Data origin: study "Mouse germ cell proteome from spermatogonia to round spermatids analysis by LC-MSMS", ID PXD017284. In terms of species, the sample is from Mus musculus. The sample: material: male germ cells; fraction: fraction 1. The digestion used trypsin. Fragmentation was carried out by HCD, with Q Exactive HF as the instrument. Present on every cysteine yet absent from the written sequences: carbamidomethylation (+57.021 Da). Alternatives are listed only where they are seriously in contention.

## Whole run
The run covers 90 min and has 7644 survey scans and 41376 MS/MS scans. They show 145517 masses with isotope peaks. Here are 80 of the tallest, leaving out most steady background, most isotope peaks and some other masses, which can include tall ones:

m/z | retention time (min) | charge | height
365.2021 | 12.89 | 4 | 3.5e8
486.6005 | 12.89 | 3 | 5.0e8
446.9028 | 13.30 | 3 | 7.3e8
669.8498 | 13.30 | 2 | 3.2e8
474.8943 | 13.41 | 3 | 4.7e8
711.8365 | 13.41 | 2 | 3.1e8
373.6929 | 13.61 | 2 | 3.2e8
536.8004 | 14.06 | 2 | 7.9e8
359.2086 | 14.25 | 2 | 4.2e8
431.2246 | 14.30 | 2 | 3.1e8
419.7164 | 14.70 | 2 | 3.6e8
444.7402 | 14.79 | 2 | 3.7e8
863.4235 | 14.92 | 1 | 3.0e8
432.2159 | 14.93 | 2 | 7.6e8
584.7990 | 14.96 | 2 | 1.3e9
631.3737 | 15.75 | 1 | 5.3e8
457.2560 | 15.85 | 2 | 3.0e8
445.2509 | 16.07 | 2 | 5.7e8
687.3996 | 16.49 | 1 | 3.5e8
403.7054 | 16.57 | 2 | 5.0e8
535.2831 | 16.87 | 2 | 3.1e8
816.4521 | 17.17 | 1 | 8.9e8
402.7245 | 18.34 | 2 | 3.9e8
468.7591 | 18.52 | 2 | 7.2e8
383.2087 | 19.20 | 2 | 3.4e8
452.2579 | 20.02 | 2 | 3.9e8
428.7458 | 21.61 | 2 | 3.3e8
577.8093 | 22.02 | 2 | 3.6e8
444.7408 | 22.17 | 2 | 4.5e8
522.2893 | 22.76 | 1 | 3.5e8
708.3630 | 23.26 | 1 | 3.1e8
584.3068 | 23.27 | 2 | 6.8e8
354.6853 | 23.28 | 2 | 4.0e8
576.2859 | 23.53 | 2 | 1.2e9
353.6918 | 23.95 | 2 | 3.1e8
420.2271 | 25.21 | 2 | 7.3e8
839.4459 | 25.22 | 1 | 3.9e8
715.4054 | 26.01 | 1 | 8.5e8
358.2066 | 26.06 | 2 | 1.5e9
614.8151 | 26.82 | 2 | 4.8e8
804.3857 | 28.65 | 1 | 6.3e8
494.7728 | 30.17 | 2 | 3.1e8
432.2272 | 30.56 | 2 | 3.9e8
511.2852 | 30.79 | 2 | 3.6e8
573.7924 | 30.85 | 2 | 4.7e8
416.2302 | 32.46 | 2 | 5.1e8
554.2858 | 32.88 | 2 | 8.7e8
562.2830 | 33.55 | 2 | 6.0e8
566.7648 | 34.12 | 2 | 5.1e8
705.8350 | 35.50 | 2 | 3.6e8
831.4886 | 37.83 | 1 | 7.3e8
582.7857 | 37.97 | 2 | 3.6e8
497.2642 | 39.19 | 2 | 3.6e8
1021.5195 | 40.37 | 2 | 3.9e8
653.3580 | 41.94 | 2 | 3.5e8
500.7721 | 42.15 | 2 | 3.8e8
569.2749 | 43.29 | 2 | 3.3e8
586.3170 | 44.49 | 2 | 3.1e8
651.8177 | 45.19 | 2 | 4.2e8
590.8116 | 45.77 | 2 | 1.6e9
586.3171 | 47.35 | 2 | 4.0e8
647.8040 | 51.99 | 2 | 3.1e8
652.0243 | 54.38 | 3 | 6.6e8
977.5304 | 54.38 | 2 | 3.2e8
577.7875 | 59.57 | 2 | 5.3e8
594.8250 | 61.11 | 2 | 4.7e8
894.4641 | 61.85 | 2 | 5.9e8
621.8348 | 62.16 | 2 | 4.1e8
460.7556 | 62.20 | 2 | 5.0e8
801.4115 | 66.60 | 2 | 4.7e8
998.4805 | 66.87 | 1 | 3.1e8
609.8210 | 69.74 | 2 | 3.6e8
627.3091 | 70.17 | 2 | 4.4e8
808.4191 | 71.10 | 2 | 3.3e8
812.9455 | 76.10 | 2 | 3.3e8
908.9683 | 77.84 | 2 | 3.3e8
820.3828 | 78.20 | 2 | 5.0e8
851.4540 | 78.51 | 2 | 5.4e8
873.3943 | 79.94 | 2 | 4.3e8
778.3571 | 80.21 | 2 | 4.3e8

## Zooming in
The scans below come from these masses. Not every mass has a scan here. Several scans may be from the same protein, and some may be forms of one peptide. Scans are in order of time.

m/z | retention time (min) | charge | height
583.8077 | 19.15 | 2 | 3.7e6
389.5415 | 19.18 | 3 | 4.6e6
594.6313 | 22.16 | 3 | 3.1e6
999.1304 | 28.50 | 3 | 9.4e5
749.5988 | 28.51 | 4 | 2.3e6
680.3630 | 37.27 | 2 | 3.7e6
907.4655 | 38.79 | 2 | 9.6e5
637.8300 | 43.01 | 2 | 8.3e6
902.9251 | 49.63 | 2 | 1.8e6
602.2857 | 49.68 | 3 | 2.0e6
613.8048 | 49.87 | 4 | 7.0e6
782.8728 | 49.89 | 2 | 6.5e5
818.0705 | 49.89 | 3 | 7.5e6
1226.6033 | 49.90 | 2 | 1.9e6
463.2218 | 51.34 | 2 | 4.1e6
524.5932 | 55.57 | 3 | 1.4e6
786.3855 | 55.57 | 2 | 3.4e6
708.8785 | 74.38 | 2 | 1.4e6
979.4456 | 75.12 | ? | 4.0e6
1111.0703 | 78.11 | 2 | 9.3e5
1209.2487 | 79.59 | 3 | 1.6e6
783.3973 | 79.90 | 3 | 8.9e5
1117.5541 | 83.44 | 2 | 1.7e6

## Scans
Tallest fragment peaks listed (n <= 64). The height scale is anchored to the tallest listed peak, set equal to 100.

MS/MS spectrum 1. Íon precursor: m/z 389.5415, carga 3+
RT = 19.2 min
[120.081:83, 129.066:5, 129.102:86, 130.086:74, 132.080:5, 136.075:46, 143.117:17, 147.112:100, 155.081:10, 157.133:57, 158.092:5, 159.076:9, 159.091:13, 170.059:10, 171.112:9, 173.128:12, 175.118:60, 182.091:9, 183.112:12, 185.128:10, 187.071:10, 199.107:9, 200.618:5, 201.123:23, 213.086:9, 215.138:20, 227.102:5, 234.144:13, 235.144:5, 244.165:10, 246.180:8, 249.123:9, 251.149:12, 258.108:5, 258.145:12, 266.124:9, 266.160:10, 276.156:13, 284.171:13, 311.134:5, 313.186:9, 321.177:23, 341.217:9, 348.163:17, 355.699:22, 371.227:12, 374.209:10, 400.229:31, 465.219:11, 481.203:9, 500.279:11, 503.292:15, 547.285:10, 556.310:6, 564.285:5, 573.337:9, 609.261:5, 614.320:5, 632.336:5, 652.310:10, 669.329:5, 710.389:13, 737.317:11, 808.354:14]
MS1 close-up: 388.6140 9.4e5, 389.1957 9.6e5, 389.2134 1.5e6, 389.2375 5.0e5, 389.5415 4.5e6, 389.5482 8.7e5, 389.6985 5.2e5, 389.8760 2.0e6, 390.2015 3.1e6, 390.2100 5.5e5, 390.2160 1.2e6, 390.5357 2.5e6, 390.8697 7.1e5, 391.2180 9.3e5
Ranking: {"LDDLHQQAVK": "probable"}
From: Kinetochore protein NDC80 homolog (Ndc80, Q9D0F1)
Marked peaks: y1 at 147.112; y1-H2O at 129.102; y1-NH3 at 130.086; a2 at 201.123; y6(2+) at 355.699; y6 at 710.389; internal-HQQA at 465.219; internal-DDLH at 481.203; y5 at 573.337; y2 at 246.180; y5-NH3 at 556.310

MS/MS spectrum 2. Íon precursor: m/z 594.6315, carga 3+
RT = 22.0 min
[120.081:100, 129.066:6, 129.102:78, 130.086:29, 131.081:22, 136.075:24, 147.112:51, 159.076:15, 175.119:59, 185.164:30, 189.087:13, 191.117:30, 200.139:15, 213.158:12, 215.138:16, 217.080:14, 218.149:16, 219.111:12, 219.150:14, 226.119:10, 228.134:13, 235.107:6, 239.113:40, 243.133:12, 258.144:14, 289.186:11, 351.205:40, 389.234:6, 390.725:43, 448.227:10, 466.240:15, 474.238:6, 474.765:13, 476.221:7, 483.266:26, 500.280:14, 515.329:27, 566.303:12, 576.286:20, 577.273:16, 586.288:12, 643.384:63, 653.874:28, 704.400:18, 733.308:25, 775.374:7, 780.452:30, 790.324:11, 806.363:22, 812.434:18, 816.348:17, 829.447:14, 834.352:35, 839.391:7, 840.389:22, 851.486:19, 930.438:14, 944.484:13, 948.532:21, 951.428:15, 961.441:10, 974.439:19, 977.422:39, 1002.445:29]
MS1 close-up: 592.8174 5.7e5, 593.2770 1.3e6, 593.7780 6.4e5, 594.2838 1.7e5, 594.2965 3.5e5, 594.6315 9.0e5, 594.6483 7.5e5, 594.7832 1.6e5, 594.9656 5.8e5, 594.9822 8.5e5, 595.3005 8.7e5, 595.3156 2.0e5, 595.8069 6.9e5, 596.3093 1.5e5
Ranking: {"SREESSGTPAHQLNLR": "probable"}
From: Fermitin family homolog 2 (Fermt2, Q8CIB5)
Marked peaks: y5 at 643.384; y1 at 175.119; y6(2+) at 390.725; b8 at 834.352; y6 at 780.452; b10 at 1002.445; y4 at 515.329; b7 at 733.308; a8 at 806.363; y8 at 948.532; y7 at 851.486; b8-H2O at 816.348; y8(2+) at 474.765

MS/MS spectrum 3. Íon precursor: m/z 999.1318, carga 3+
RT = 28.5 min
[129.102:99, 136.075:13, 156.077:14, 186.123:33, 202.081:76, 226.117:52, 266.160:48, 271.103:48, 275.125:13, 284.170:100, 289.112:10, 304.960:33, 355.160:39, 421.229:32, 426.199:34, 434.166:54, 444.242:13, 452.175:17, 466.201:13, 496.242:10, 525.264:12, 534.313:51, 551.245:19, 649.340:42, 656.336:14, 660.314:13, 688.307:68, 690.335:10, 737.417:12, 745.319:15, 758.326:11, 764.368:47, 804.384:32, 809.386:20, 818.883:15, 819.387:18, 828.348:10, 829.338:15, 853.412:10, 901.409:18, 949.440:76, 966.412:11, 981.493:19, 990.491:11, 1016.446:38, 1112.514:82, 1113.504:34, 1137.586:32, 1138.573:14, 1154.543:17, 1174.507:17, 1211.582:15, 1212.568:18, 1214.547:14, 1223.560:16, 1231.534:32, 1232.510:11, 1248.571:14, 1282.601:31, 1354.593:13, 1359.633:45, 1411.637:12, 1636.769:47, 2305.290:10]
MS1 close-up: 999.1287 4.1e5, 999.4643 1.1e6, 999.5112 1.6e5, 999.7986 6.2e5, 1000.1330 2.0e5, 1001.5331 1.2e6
Ranking: {"NSSYVHGGVDASGKPQEAVYGQN[Deamidated]DIHHK": "confident"}
From: Ras GTPase-activating protein-binding protein 2 (G3bp2, P97379)
Marked peaks: y2 at 284.170; y1-H2O at 129.102; y9 at 1112.514; b2 at 202.081; y8 at 949.440; b6 at 688.307; b4-H2O at 434.166; internal-PQ at 226.117; y4 at 534.313; y2-H2O at 266.160; b3-H2O at 271.103; y6 at 764.368; y14 at 1636.769; b14 at 1359.633; y5 at 649.340; internal-PQE at 355.160; b10 at 1016.446; internal-PQEA at 426.199; internal-GK at 186.123; b13 at 1231.534; y3 at 421.229; y11 at 1282.601; y18-H2O(2+) at 981.493; b5 at 551.245; b9 at 901.409; y14(2+)+i at 819.387; y22(2+) at 1154.543; b4 at 452.175; b12 at 1174.507; b7 at 745.319; y14(2+) at 818.883; y10 at 1211.582; y23-NH3(2+) at 1214.547; imm(Y) at 136.075; internal-HH at 275.125; internal-PQEAV at 525.264; y12 at 1411.637; y18(2+) at 990.491; b3 at 289.112

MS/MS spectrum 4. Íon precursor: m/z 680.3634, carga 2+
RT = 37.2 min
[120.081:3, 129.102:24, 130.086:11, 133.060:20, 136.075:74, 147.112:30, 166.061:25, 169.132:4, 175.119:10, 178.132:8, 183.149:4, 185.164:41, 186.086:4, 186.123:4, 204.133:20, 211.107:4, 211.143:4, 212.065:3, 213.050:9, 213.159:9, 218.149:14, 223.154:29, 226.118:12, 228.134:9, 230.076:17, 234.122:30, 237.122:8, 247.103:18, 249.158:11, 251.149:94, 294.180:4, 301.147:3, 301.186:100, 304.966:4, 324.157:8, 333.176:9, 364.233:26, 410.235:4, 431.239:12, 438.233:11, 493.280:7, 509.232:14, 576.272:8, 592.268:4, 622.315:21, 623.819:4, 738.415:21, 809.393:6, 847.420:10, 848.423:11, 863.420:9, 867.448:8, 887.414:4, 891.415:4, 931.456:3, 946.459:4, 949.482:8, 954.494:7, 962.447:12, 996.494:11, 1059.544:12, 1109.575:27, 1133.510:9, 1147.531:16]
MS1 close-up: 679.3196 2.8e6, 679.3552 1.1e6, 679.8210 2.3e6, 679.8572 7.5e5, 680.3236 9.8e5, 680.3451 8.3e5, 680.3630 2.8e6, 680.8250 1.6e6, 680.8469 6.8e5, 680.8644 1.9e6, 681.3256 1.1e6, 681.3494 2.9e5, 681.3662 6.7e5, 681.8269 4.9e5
Ranking: {"LHLEEPSGPVPGK": "confident"}
From: Receptor-interacting serine/threonine-protein kinase 3 (Ripk3, Q9QZL0)
Marked peaks: y3 at 301.186; b2 at 251.149; y1 at 147.112; a2 at 223.154; y11 at 1109.575; b3 at 364.233; y1-H2O at 129.102; b5 at 622.315; y8 at 738.415; y2 at 204.133; internal-HLEE at 509.232; b10 at 1059.544; y1-NH3 at 130.086; y10 at 996.494; internal-PSGPV at 438.233; b8 at 863.420; y9 at 867.448; b4 at 493.280; internal-PVP at 294.180; y12(2+) at 623.819; y2-H2O at 186.123

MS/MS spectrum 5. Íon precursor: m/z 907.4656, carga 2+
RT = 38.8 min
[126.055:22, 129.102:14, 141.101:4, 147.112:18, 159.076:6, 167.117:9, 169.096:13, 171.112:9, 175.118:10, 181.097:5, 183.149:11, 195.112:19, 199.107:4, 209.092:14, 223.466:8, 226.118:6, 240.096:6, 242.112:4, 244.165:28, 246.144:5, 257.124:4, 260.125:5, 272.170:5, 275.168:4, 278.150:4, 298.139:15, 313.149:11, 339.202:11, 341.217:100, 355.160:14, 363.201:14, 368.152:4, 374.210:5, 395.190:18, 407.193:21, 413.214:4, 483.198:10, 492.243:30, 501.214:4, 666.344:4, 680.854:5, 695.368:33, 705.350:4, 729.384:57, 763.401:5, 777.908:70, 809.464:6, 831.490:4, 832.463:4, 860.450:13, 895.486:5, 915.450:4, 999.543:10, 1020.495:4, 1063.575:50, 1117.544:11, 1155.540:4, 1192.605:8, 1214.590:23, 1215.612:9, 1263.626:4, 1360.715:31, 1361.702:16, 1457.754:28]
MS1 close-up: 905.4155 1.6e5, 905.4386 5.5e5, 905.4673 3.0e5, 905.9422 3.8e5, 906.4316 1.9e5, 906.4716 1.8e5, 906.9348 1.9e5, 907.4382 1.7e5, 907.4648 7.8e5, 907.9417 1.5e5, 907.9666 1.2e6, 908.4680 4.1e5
Ranking: {"SATPPPAEPASLPQEPPK": "confident"}
From: Ras GTPase-activating protein-binding protein 2 (G3bp2, P97379)
Marked peaks: y3 at 341.217; y15(2+) at 777.908; y14(2+) at 729.384; y10 at 1063.575; y6 at 695.368; y13 at 1360.715; internal-PPPAE at 492.243; y2 at 244.165; y14 at 1457.754; internal-PP at 195.112; internal-PPAE at 395.190; y1 at 147.112; internal-PAE at 298.139; y1-H2O at 129.102; internal-PQE at 355.160; internal-PPPA at 363.201; internal-PA at 169.096; internal-LPQ at 339.202; internal-PP-CO at 167.117; internal-TP-CO at 171.112; y11 at 1192.605; internal-PQ at 226.118; b2 at 159.076; b3 at 260.125; y13(2+) at 680.854; internal-TP-H2O at 181.097; y8 at 895.486; internal-TP at 199.107; internal-PA-CO at 141.101; b3-H2O at 242.112

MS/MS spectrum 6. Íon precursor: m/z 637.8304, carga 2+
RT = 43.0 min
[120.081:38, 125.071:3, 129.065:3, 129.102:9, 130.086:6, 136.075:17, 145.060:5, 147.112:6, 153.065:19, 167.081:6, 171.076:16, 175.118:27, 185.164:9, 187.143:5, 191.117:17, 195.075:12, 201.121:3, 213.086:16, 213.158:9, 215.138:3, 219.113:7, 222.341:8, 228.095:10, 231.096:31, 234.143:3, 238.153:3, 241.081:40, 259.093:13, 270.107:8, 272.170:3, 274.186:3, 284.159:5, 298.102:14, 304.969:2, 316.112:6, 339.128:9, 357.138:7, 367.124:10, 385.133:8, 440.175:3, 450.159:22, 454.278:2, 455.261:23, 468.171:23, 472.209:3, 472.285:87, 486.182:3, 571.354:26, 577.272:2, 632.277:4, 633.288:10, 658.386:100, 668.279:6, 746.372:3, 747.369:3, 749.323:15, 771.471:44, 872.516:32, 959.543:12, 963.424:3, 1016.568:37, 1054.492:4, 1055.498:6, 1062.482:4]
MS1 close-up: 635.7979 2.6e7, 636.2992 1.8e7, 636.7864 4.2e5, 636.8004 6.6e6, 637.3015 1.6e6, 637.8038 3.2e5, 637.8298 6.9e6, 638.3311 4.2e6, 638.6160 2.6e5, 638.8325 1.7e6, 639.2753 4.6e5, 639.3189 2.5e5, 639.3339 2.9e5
Ranking: {"EEGSTLSVPTVR": "confident"}
From: Zinc phosphodiesterase ELAC protein 2 (Elac2, Q80Y81)
Marked peaks: y6 at 658.386; y4 at 472.285; y7 at 771.471; b2-H2O at 241.081; y10 at 1016.568; y8 at 872.516; a2 at 231.096; y1 at 175.118; y5 at 571.354; y4-NH3 at 455.261; b3-H2O at 298.102; b2 at 259.093; y9 at 959.543; b4-H2O at 385.133; b3 at 316.112; internal-SVP at 284.159; internal-TL-CO at 187.143; internal-GS at 145.060; internal-LS at 201.121; internal-TL at 215.138; b5-H2O at 486.182; y2 at 274.186; y4-H2O at 454.278

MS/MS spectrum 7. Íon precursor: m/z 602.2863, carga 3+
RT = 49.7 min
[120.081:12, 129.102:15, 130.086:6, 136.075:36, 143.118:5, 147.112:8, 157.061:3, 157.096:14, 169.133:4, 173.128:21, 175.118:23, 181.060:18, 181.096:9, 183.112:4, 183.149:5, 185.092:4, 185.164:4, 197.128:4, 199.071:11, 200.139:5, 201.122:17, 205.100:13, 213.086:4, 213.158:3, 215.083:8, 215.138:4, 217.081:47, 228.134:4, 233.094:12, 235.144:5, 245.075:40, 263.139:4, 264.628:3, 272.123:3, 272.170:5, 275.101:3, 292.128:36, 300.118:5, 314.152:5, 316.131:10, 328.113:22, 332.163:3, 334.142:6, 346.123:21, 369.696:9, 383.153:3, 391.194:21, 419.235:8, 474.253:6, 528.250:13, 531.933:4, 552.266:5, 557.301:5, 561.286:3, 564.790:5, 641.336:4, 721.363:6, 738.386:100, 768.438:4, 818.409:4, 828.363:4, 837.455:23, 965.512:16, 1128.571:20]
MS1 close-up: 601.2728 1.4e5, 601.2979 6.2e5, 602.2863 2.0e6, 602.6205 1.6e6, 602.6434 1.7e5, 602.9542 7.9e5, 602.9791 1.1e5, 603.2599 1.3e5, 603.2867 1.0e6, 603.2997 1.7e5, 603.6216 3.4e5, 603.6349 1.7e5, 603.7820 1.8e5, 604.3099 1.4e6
Ranking: {"DETMTVYQVPIHSER": "confident"}
From: Zinc phosphodiesterase ELAC protein 2 (Elac2, Q80Y81)
Marked peaks: y6 at 738.386; a2 at 217.081; b2 at 245.075; internal-YQ at 292.128; imm(Y) at 136.075; y7 at 837.455; y1 at 175.118; b3-H2O at 328.113; b3 at 346.123; internal-TV-CO at 173.128; y3 at 391.194; y9 at 1128.571; internal-TV at 201.122; y8 at 965.512; y4 at 528.250; internal-TM-CO at 205.100; internal-TM at 233.094; internal-TMT-H2O at 316.131; y6(2+) at 369.696; internal-TM-H2O at 215.083; y7(2+) at 419.235; y6-NH3 at 721.363; y8-H2O(2+) at 474.253; internal-TMT at 334.142; internal-MTV-H2O at 314.152; internal-QV-CO at 200.139; internal-VY-CO at 235.144; y9(2+) at 564.790; internal-VP-CO at 169.133; internal-VP at 197.128; internal-QV at 228.134; internal-TV-H2O at 183.112; y5 at 641.336; internal-VY at 263.139; internal-MTV at 332.163; y4(2+) at 264.628

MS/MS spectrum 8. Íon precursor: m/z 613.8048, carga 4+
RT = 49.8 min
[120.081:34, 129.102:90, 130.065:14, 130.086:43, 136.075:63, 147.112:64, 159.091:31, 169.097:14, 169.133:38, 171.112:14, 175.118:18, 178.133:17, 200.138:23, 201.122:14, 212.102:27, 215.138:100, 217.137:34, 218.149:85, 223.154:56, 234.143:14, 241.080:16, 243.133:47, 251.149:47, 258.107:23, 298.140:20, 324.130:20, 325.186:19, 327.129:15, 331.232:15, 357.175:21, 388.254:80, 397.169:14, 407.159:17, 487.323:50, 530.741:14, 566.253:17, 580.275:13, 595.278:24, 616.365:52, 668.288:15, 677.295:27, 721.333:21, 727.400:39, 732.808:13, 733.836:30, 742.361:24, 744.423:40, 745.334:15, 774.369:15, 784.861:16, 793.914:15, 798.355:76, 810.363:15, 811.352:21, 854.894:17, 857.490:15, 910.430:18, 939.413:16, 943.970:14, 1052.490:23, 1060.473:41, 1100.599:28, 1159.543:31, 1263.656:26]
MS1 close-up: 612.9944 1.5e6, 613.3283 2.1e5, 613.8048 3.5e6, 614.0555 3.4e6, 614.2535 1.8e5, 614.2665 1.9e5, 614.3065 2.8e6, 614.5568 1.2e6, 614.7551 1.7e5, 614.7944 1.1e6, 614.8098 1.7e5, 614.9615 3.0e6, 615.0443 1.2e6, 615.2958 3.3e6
Ranking: {"LEEGHSSAVAAHYNELQEVGLAK": "confident"}
From: mRNA cap guanine-N(7) methyltransferase (Rnmt, Q9D0L8)
Marked peaks: a2 at 215.138; y1-H2O at 129.102; y2 at 218.149; y4 at 388.254; b15(2+) at 798.355; y1 at 147.112; imm(Y) at 136.075; y6 at 616.365; y5 at 487.323; b2 at 243.133; y1-NH3 at 130.086; y7 at 744.423; y7-NH3 at 727.400; b14(2+) at 733.836; y10 at 1100.599; y11 at 1263.656; b12(2+) at 595.278; b11 at 1052.490; y2-H2O at 200.138; internal-QE at 258.107; internal-NEL at 357.175; b8 at 811.352; internal-EGH at 324.130; b9 at 910.430; b5 at 566.253; b16(2+) at 854.894; y3 at 331.232; internal-AV at 171.112; y2-NH3 at 201.122; y18(2+) at 943.970

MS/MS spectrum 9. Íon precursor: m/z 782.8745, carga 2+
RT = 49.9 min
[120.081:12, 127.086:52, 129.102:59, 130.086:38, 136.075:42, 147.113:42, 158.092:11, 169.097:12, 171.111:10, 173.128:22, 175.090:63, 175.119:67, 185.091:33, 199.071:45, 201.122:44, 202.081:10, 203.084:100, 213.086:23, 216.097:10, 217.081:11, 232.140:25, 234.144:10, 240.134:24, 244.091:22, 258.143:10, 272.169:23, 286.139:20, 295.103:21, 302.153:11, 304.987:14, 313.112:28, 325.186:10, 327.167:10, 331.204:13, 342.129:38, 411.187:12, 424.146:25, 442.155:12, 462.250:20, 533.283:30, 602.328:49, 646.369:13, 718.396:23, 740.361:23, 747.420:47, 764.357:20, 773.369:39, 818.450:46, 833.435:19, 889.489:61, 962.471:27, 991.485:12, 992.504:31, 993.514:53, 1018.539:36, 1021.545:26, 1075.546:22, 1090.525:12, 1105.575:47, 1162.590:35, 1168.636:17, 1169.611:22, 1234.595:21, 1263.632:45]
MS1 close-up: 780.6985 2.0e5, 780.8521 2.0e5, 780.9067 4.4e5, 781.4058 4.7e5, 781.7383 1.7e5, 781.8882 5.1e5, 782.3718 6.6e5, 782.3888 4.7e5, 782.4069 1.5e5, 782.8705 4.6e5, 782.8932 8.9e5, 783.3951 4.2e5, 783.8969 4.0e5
Ranking: {"QGGSESEAATLAMVGR as its M+1 isotope": "confident"}
From: Rho GTPase-activating protein 45 (Arhgap45, Q3TBD2)
Marked peaks: y1 at 175.119; y9 at 889.489; y11 at 1105.575; y7 at 747.420; y8 at 818.450; precursor-H2O(2+) at 773.369; y10 at 1018.539; y5 at 533.283; b4-NH3 at 313.112; y2 at 232.140; y12 at 1234.595; y4 at 462.250; y3 at 331.204; y6 at 646.369; b5-NH3 at 442.155; internal-AMV at 302.153; a2 at 158.092; internal-GGS at 202.081

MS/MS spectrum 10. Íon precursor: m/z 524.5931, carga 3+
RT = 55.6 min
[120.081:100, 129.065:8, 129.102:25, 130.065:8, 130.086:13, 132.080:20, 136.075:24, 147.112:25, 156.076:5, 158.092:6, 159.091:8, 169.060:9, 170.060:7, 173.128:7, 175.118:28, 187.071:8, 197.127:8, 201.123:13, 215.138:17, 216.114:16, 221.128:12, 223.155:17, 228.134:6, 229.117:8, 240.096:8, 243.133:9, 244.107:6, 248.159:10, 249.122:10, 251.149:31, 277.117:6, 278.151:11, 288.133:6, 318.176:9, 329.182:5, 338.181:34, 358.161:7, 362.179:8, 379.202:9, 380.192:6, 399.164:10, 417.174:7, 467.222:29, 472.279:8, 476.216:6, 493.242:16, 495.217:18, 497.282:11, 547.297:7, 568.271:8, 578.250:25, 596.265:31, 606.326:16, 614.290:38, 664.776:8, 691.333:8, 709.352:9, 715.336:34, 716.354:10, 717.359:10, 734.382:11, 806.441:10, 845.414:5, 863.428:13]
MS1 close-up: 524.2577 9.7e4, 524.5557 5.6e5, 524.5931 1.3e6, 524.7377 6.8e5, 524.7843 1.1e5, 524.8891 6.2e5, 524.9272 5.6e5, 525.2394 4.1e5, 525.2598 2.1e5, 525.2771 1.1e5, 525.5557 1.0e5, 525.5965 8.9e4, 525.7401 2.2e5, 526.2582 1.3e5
Ranking: {"HLEDTLEQLNTMK": "confident"}
From: Kinetochore protein NDC80 homolog (Ndc80, Q9D0F1)
Marked peaks: b5 at 596.265; b2 at 251.149; a4 at 467.222; b5-H2O at 578.250; y1 at 147.112; y1-H2O at 129.102; b4 at 495.217; a2 at 223.155; y4 at 493.242; y5 at 606.326; y1-NH3 at 130.086; y7 at 863.428; y2 at 278.151; y6 at 734.382; y6-NH3 at 717.359; y3 at 379.202; b6 at 709.352; b3-H2O at 362.179; b6-H2O at 691.333; a5 at 568.271; internal-LED at 358.161; b3 at 380.192; y4-NH3 at 476.216; y7-H2O at 845.414; internal-LNT at 329.182

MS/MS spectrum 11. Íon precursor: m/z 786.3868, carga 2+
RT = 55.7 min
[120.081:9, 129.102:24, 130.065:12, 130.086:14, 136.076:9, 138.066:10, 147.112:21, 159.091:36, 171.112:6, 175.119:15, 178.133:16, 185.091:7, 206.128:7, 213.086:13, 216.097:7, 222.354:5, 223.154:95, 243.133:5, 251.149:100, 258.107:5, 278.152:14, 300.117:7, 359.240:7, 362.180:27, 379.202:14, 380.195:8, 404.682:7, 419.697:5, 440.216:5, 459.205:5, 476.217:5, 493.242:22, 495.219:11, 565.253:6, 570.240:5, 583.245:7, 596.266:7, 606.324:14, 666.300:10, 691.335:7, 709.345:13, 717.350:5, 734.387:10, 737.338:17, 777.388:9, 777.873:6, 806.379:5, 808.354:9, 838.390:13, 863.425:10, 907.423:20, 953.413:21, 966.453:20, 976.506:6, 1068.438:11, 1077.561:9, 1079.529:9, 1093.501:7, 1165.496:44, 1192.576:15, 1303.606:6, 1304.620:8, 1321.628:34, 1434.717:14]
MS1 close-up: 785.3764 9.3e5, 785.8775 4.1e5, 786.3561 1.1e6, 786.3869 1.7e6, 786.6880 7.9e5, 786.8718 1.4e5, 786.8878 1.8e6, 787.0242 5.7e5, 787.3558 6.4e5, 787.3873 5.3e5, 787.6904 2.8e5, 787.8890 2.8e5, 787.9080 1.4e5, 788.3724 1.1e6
Same neutral mass as scan 10, in a different charge state and at about the same time. Recurring here: that scan's b6, y1, y2, y3, y4, y5, y6 and y7.
Ranking: {"HLEDTLEQLNTMK": "confident"}
From: Kinetochore protein NDC80 homolog (Ndc80, Q9D0F1)
Marked peaks: b2 at 251.149; a2 at 223.154; y11 at 1321.628; b3-H2O at 362.180; y1-H2O at 129.102; y4 at 493.242; y1 at 147.112; b8 at 966.453; y10 at 1192.576; y1-NH3 at 130.086; y5 at 606.324; y2 at 278.152; y12 at 1434.717; y3 at 379.202; b7 at 838.390; b6 at 709.345; b4 at 495.219; y7 at 863.425; y6 at 734.387; y9 at 1077.561; b9 at 1079.529; precursor-H2O(2+) at 777.388; y11-NH3 at 1304.620; b3 at 380.195; b5 at 596.266; b6-H2O at 691.335; internal-NT at 216.097; y8 at 976.506; precursor-NH3(2+) at 777.873; y11-H2O at 1303.606; y4-NH3 at 476.217; y6-NH3 at 717.350; internal-LE at 243.133; internal-LEDT at 459.205; b7(2+) at 419.697; internal-EQ at 258.107
Looks chimeric with: TPSNEHAAVWVPDSEATVCMR (3+), giving y1 at 175.119; y4 at 565.253; y5 at 666.300; y6 at 737.338; b8 at 808.354; b9 at 907.423; y8 at 953.413; y9 at 1068.438; b10 at 1093.501; y10 at 1165.496

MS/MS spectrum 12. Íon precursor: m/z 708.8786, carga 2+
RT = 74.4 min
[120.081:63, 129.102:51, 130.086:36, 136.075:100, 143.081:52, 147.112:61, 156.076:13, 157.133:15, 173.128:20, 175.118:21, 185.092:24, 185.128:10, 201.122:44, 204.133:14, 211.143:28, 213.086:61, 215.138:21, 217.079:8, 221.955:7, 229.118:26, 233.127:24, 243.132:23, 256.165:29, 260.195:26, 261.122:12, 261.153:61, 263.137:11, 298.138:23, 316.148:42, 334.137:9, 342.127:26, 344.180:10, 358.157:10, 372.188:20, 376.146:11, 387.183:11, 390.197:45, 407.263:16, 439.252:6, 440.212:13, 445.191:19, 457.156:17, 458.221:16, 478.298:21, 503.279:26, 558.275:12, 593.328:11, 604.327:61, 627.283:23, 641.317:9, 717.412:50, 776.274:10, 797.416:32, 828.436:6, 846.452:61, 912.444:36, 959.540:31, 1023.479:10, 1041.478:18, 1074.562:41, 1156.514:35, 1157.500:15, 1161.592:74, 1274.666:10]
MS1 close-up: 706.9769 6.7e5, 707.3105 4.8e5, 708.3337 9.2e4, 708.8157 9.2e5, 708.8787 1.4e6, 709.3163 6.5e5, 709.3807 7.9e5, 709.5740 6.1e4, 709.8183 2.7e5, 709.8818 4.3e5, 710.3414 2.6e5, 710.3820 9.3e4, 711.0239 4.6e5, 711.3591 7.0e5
Ranking: {"AALSDLEITLEGGK": "confident"}
From: Fermitin family homolog 2 (Fermt2, Q8CIB5)
Marked peaks: y11 at 1161.592; y3 at 261.153; y6 at 604.327; y1 at 147.112; y8 at 846.452; b2 at 143.081; y1-H2O at 129.102; y7 at 717.412; y4 at 390.197; internal-LS at 201.122; internal-LSD at 316.148; y10 at 1074.562; y1-NH3 at 130.086; y9 at 959.540; b3 at 256.165; y5 at 503.279; internal-DL at 229.118; internal-LSD-H2O at 298.138; internal-LE at 243.132; internal-IT at 215.138; internal-LS-CO at 173.128; y4-H2O at 372.188; internal-SDLE at 445.191; b5 at 458.221; internal-AL-CO at 157.133; y2 at 204.133; b5-H2O at 440.212; internal-ALSD at 387.183; internal-AL at 185.128; internal-EIT at 344.180; internal-DLE at 358.157; y12 at 1274.666; y8-H2O at 828.436

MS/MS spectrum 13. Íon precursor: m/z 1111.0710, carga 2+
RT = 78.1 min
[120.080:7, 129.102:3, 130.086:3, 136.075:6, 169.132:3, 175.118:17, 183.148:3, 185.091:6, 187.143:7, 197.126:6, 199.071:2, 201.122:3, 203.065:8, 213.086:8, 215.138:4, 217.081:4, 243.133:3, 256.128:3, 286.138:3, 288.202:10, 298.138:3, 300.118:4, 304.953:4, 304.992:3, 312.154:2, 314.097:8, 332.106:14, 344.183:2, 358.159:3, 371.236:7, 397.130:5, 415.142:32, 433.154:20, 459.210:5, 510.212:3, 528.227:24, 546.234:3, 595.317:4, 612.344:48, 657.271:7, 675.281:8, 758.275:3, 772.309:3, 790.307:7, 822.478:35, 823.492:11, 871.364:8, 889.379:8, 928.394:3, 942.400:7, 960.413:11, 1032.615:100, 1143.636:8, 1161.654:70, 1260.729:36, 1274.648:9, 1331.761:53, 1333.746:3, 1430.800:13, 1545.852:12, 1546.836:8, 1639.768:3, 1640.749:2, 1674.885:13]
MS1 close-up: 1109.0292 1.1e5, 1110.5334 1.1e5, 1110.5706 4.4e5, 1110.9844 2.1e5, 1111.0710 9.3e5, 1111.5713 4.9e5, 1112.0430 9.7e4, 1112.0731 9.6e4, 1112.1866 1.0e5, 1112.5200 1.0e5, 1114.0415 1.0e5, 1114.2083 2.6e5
Ranking: unidentified

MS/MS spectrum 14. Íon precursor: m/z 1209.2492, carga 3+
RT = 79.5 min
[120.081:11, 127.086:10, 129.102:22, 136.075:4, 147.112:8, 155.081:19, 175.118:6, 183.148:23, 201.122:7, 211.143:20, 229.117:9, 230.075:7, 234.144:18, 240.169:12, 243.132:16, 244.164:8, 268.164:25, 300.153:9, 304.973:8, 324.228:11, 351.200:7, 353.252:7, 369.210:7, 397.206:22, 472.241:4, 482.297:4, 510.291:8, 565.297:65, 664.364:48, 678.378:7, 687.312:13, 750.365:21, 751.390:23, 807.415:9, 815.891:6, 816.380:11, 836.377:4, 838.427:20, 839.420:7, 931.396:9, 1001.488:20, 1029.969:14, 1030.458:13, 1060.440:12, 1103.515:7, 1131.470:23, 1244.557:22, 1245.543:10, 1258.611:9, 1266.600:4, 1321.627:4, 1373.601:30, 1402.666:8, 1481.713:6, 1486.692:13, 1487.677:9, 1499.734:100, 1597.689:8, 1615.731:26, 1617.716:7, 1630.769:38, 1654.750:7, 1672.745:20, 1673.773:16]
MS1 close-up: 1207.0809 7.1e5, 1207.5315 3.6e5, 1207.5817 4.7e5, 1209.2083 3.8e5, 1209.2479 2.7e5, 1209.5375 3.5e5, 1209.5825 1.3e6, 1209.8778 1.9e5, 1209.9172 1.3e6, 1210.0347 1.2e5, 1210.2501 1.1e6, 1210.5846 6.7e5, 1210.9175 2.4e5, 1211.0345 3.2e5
Ranking: {"KLDDQSEDEALELEGPLIMPGSGSIYSSPGLYSK": "confident"}
From: Fermitin family homolog 2 (Fermt2, Q8CIB5)
Marked peaks: y15 at 1499.734; y6 at 664.364; y16 at 1630.769; b12 at 1373.601; b14 at 1615.731; internal-GPL at 268.164; y7 at 751.390; b10 at 1131.470; internal-PL-CO at 183.148; y1-H2O at 129.102; y3 at 397.206; b11 at 1244.557; y15(2+) at 750.365; b15 at 1672.745; internal-PL at 211.143; y8 at 838.427; y9 at 1001.488; internal-GP at 155.081; y2 at 234.144; internal-LE at 243.132; b13 at 1486.692; b12(2+) at 687.312; b9 at 1060.440; internal-PLI at 324.228; b7 at 816.380; internal-GP-CO at 127.086; internal-LD at 229.117; y12 at 1258.611; b8 at 931.396; internal-LEG at 300.153; y14 at 1402.666; y1 at 147.112; y4 at 510.291; b20-H2O(2+) at 1103.515; internal-SI at 201.122; b15-H2O at 1654.750; y16(2+) at 815.891; b28(2+) at 1481.713; b4 at 472.241; imm(Y) at 136.075

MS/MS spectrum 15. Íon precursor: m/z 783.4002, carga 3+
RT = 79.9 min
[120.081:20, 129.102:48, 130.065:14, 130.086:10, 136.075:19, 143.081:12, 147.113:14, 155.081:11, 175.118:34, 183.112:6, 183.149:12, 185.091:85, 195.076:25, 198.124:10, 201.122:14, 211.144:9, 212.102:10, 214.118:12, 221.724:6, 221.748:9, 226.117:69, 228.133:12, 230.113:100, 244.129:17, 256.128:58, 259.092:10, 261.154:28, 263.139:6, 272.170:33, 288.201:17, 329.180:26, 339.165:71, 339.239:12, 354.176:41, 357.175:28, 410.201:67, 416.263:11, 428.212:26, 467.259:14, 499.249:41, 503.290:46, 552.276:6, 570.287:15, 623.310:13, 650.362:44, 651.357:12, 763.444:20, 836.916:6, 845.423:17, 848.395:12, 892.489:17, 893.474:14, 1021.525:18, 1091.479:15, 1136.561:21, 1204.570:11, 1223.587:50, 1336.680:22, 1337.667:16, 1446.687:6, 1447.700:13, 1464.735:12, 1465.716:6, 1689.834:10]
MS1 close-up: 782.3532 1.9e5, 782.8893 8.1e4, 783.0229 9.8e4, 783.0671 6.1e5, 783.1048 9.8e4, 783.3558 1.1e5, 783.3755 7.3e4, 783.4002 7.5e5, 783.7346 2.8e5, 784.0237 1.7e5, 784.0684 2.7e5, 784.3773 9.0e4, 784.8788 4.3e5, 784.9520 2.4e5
Ranking: {"TQVYAPLKELLNESEEEINK as its M+1 isotope": "probable"}
From: Kinetochore protein NDC80 homolog (Ndc80, Q9D0F1)
Marked peaks: b2 at 230.113; internal-LNE-H2O at 339.165; y1-H2O at 129.102; internal-LNE at 357.175; y2 at 261.154; b3 at 329.180; imm(Y) at 136.075; y2-NH3 at 244.129; y9 at 1091.479; y1 at 147.113; y12+i at 1447.700; y7 at 848.395; internal-PLK at 339.239; y10 at 1204.570; b2-H2O at 212.102; y1-NH3 at 130.086; y12 at 1446.687

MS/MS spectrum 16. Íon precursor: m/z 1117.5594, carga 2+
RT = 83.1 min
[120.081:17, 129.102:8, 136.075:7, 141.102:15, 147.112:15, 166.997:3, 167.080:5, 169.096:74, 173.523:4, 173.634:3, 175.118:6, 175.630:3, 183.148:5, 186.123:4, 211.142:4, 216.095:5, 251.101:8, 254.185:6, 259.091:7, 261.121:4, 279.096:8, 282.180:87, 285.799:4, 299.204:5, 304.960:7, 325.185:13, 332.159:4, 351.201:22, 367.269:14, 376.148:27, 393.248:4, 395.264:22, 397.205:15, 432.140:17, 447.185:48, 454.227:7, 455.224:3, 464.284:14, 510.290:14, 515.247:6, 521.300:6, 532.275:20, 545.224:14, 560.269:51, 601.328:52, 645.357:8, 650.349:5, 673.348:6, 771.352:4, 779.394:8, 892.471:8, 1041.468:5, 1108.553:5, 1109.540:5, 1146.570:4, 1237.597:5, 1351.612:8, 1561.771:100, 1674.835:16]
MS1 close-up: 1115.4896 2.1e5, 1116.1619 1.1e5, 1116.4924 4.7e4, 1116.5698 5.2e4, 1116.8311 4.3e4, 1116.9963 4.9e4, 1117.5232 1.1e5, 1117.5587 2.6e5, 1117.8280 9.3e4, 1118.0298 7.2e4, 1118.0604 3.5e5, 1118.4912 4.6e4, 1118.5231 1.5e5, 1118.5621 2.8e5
Ranking: {"DYPALLPLNESELEEQFVK": "confident"}
From: Mitochondrial translation release factor in rescue (Mtrfr, Q80VP5)
Marked peaks: y13 at 1561.771; internal-PAL at 282.180; internal-PA at 169.096; b5 at 560.269; b4 at 447.185; b3 at 376.148; internal-PALL at 395.264; a5 at 532.275; imm(F) at 120.081; y14 at 1674.835; y1 at 147.112; internal-PA-CO at 141.102; internal-PLN at 325.185; b2 at 279.096; y11 at 1351.612; y7 at 892.471; y1-H2O at 129.102; a6 at 645.357; a2 at 251.101; y6 at 779.394; internal-EE at 259.091; internal-PLNE at 454.227; imm(Y) at 136.075; b6 at 673.348; y4 at 521.300; internal-LP-CO at 183.148; y5 at 650.349; b10-NH3 at 1109.540; y10 at 1237.597; y9 at 1108.553; internal-LP at 211.142; internal-YPA at 332.159; y3 at 393.248; internal-YP at 261.121

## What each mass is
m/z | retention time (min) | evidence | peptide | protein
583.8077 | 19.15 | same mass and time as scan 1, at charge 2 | LDDLHQQAVK | Ndc80
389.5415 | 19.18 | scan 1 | LDDLHQQAVK | Ndc80
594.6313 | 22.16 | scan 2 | SREESSGTPAHQLNLR | Fermt2
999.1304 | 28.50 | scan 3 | NSSYVHGGVDASGKPQEAVYGQN[Deamidated]DIHHK | G3bp2
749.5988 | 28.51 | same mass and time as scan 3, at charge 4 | NSSYVHGGVDASGKPQEAVYGQN[Deamidated]DIHHK | G3bp2
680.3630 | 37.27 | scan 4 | LHLEEPSGPVPGK | Ripk3
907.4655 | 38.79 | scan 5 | SATPPPAEPASLPQEPPK | G3bp2
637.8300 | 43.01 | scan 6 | EEGSTLSVPTVR | Elac2
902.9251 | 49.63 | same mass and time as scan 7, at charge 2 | DETMTVYQVPIHSER | Elac2
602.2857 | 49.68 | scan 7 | DETMTVYQVPIHSER | Elac2
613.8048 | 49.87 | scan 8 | LEEGHSSAVAAHYNELQEVGLAK | Rnmt
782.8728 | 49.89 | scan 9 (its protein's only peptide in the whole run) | QGGSESEAATLAMVGR as its M+1 isotope | Arhgap45 (rests on one peptide)
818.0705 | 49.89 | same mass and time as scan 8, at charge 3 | LEEGHSSAVAAHYNELQEVGLAK | Rnmt
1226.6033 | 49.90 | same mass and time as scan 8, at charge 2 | LEEGHSSAVAAHYNELQEVGLAK | Rnmt
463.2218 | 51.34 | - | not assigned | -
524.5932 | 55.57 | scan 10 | HLEDTLEQLNTMK | Ndc80
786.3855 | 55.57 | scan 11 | HLEDTLEQLNTMK | Ndc80
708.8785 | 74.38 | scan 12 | AALSDLEITLEGGK | Fermt2
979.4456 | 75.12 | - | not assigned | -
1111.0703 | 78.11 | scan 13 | not assigned | -
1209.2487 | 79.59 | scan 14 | KLDDQSEDEALELEGPLIMPGSGSIYSSPGLYSK | Fermt2
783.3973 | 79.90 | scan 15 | TQVYAPLKELLNESEEEINK as its M+1 isotope | Ndc80
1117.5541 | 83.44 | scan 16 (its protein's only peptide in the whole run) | DYPALLPLNESELEEQFVK | Mtrfr (rests on one peptide)

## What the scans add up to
- Scans 1, 10, 11 and 15: 3 peptides of Kinetochore protein NDC80 homolog (Ndc80, Q9D0F1). These scans cover residues 455-474, 481-493 and 510-519 of its 642 residues.
- Scans 2, 12 and 14: 3 peptides of Fermitin family homolog 2 (Fermt2, Q8CIB5). These scans cover residues 154-187, 348-361 and 409-424 of its 680 residues.
- Scans 3 and 5: 2 peptides of Ras GTPase-activating protein-binding protein 2 (G3bp2, P97379). These scans cover residues 37-64 and 225-242 of its 482 residues.
- Scans 6 and 7: 2 peptides of Zinc phosphodiesterase ELAC protein 2 (Elac2, Q80Y81). These scans cover residues 167-181 and 403-414 of its 831 residues.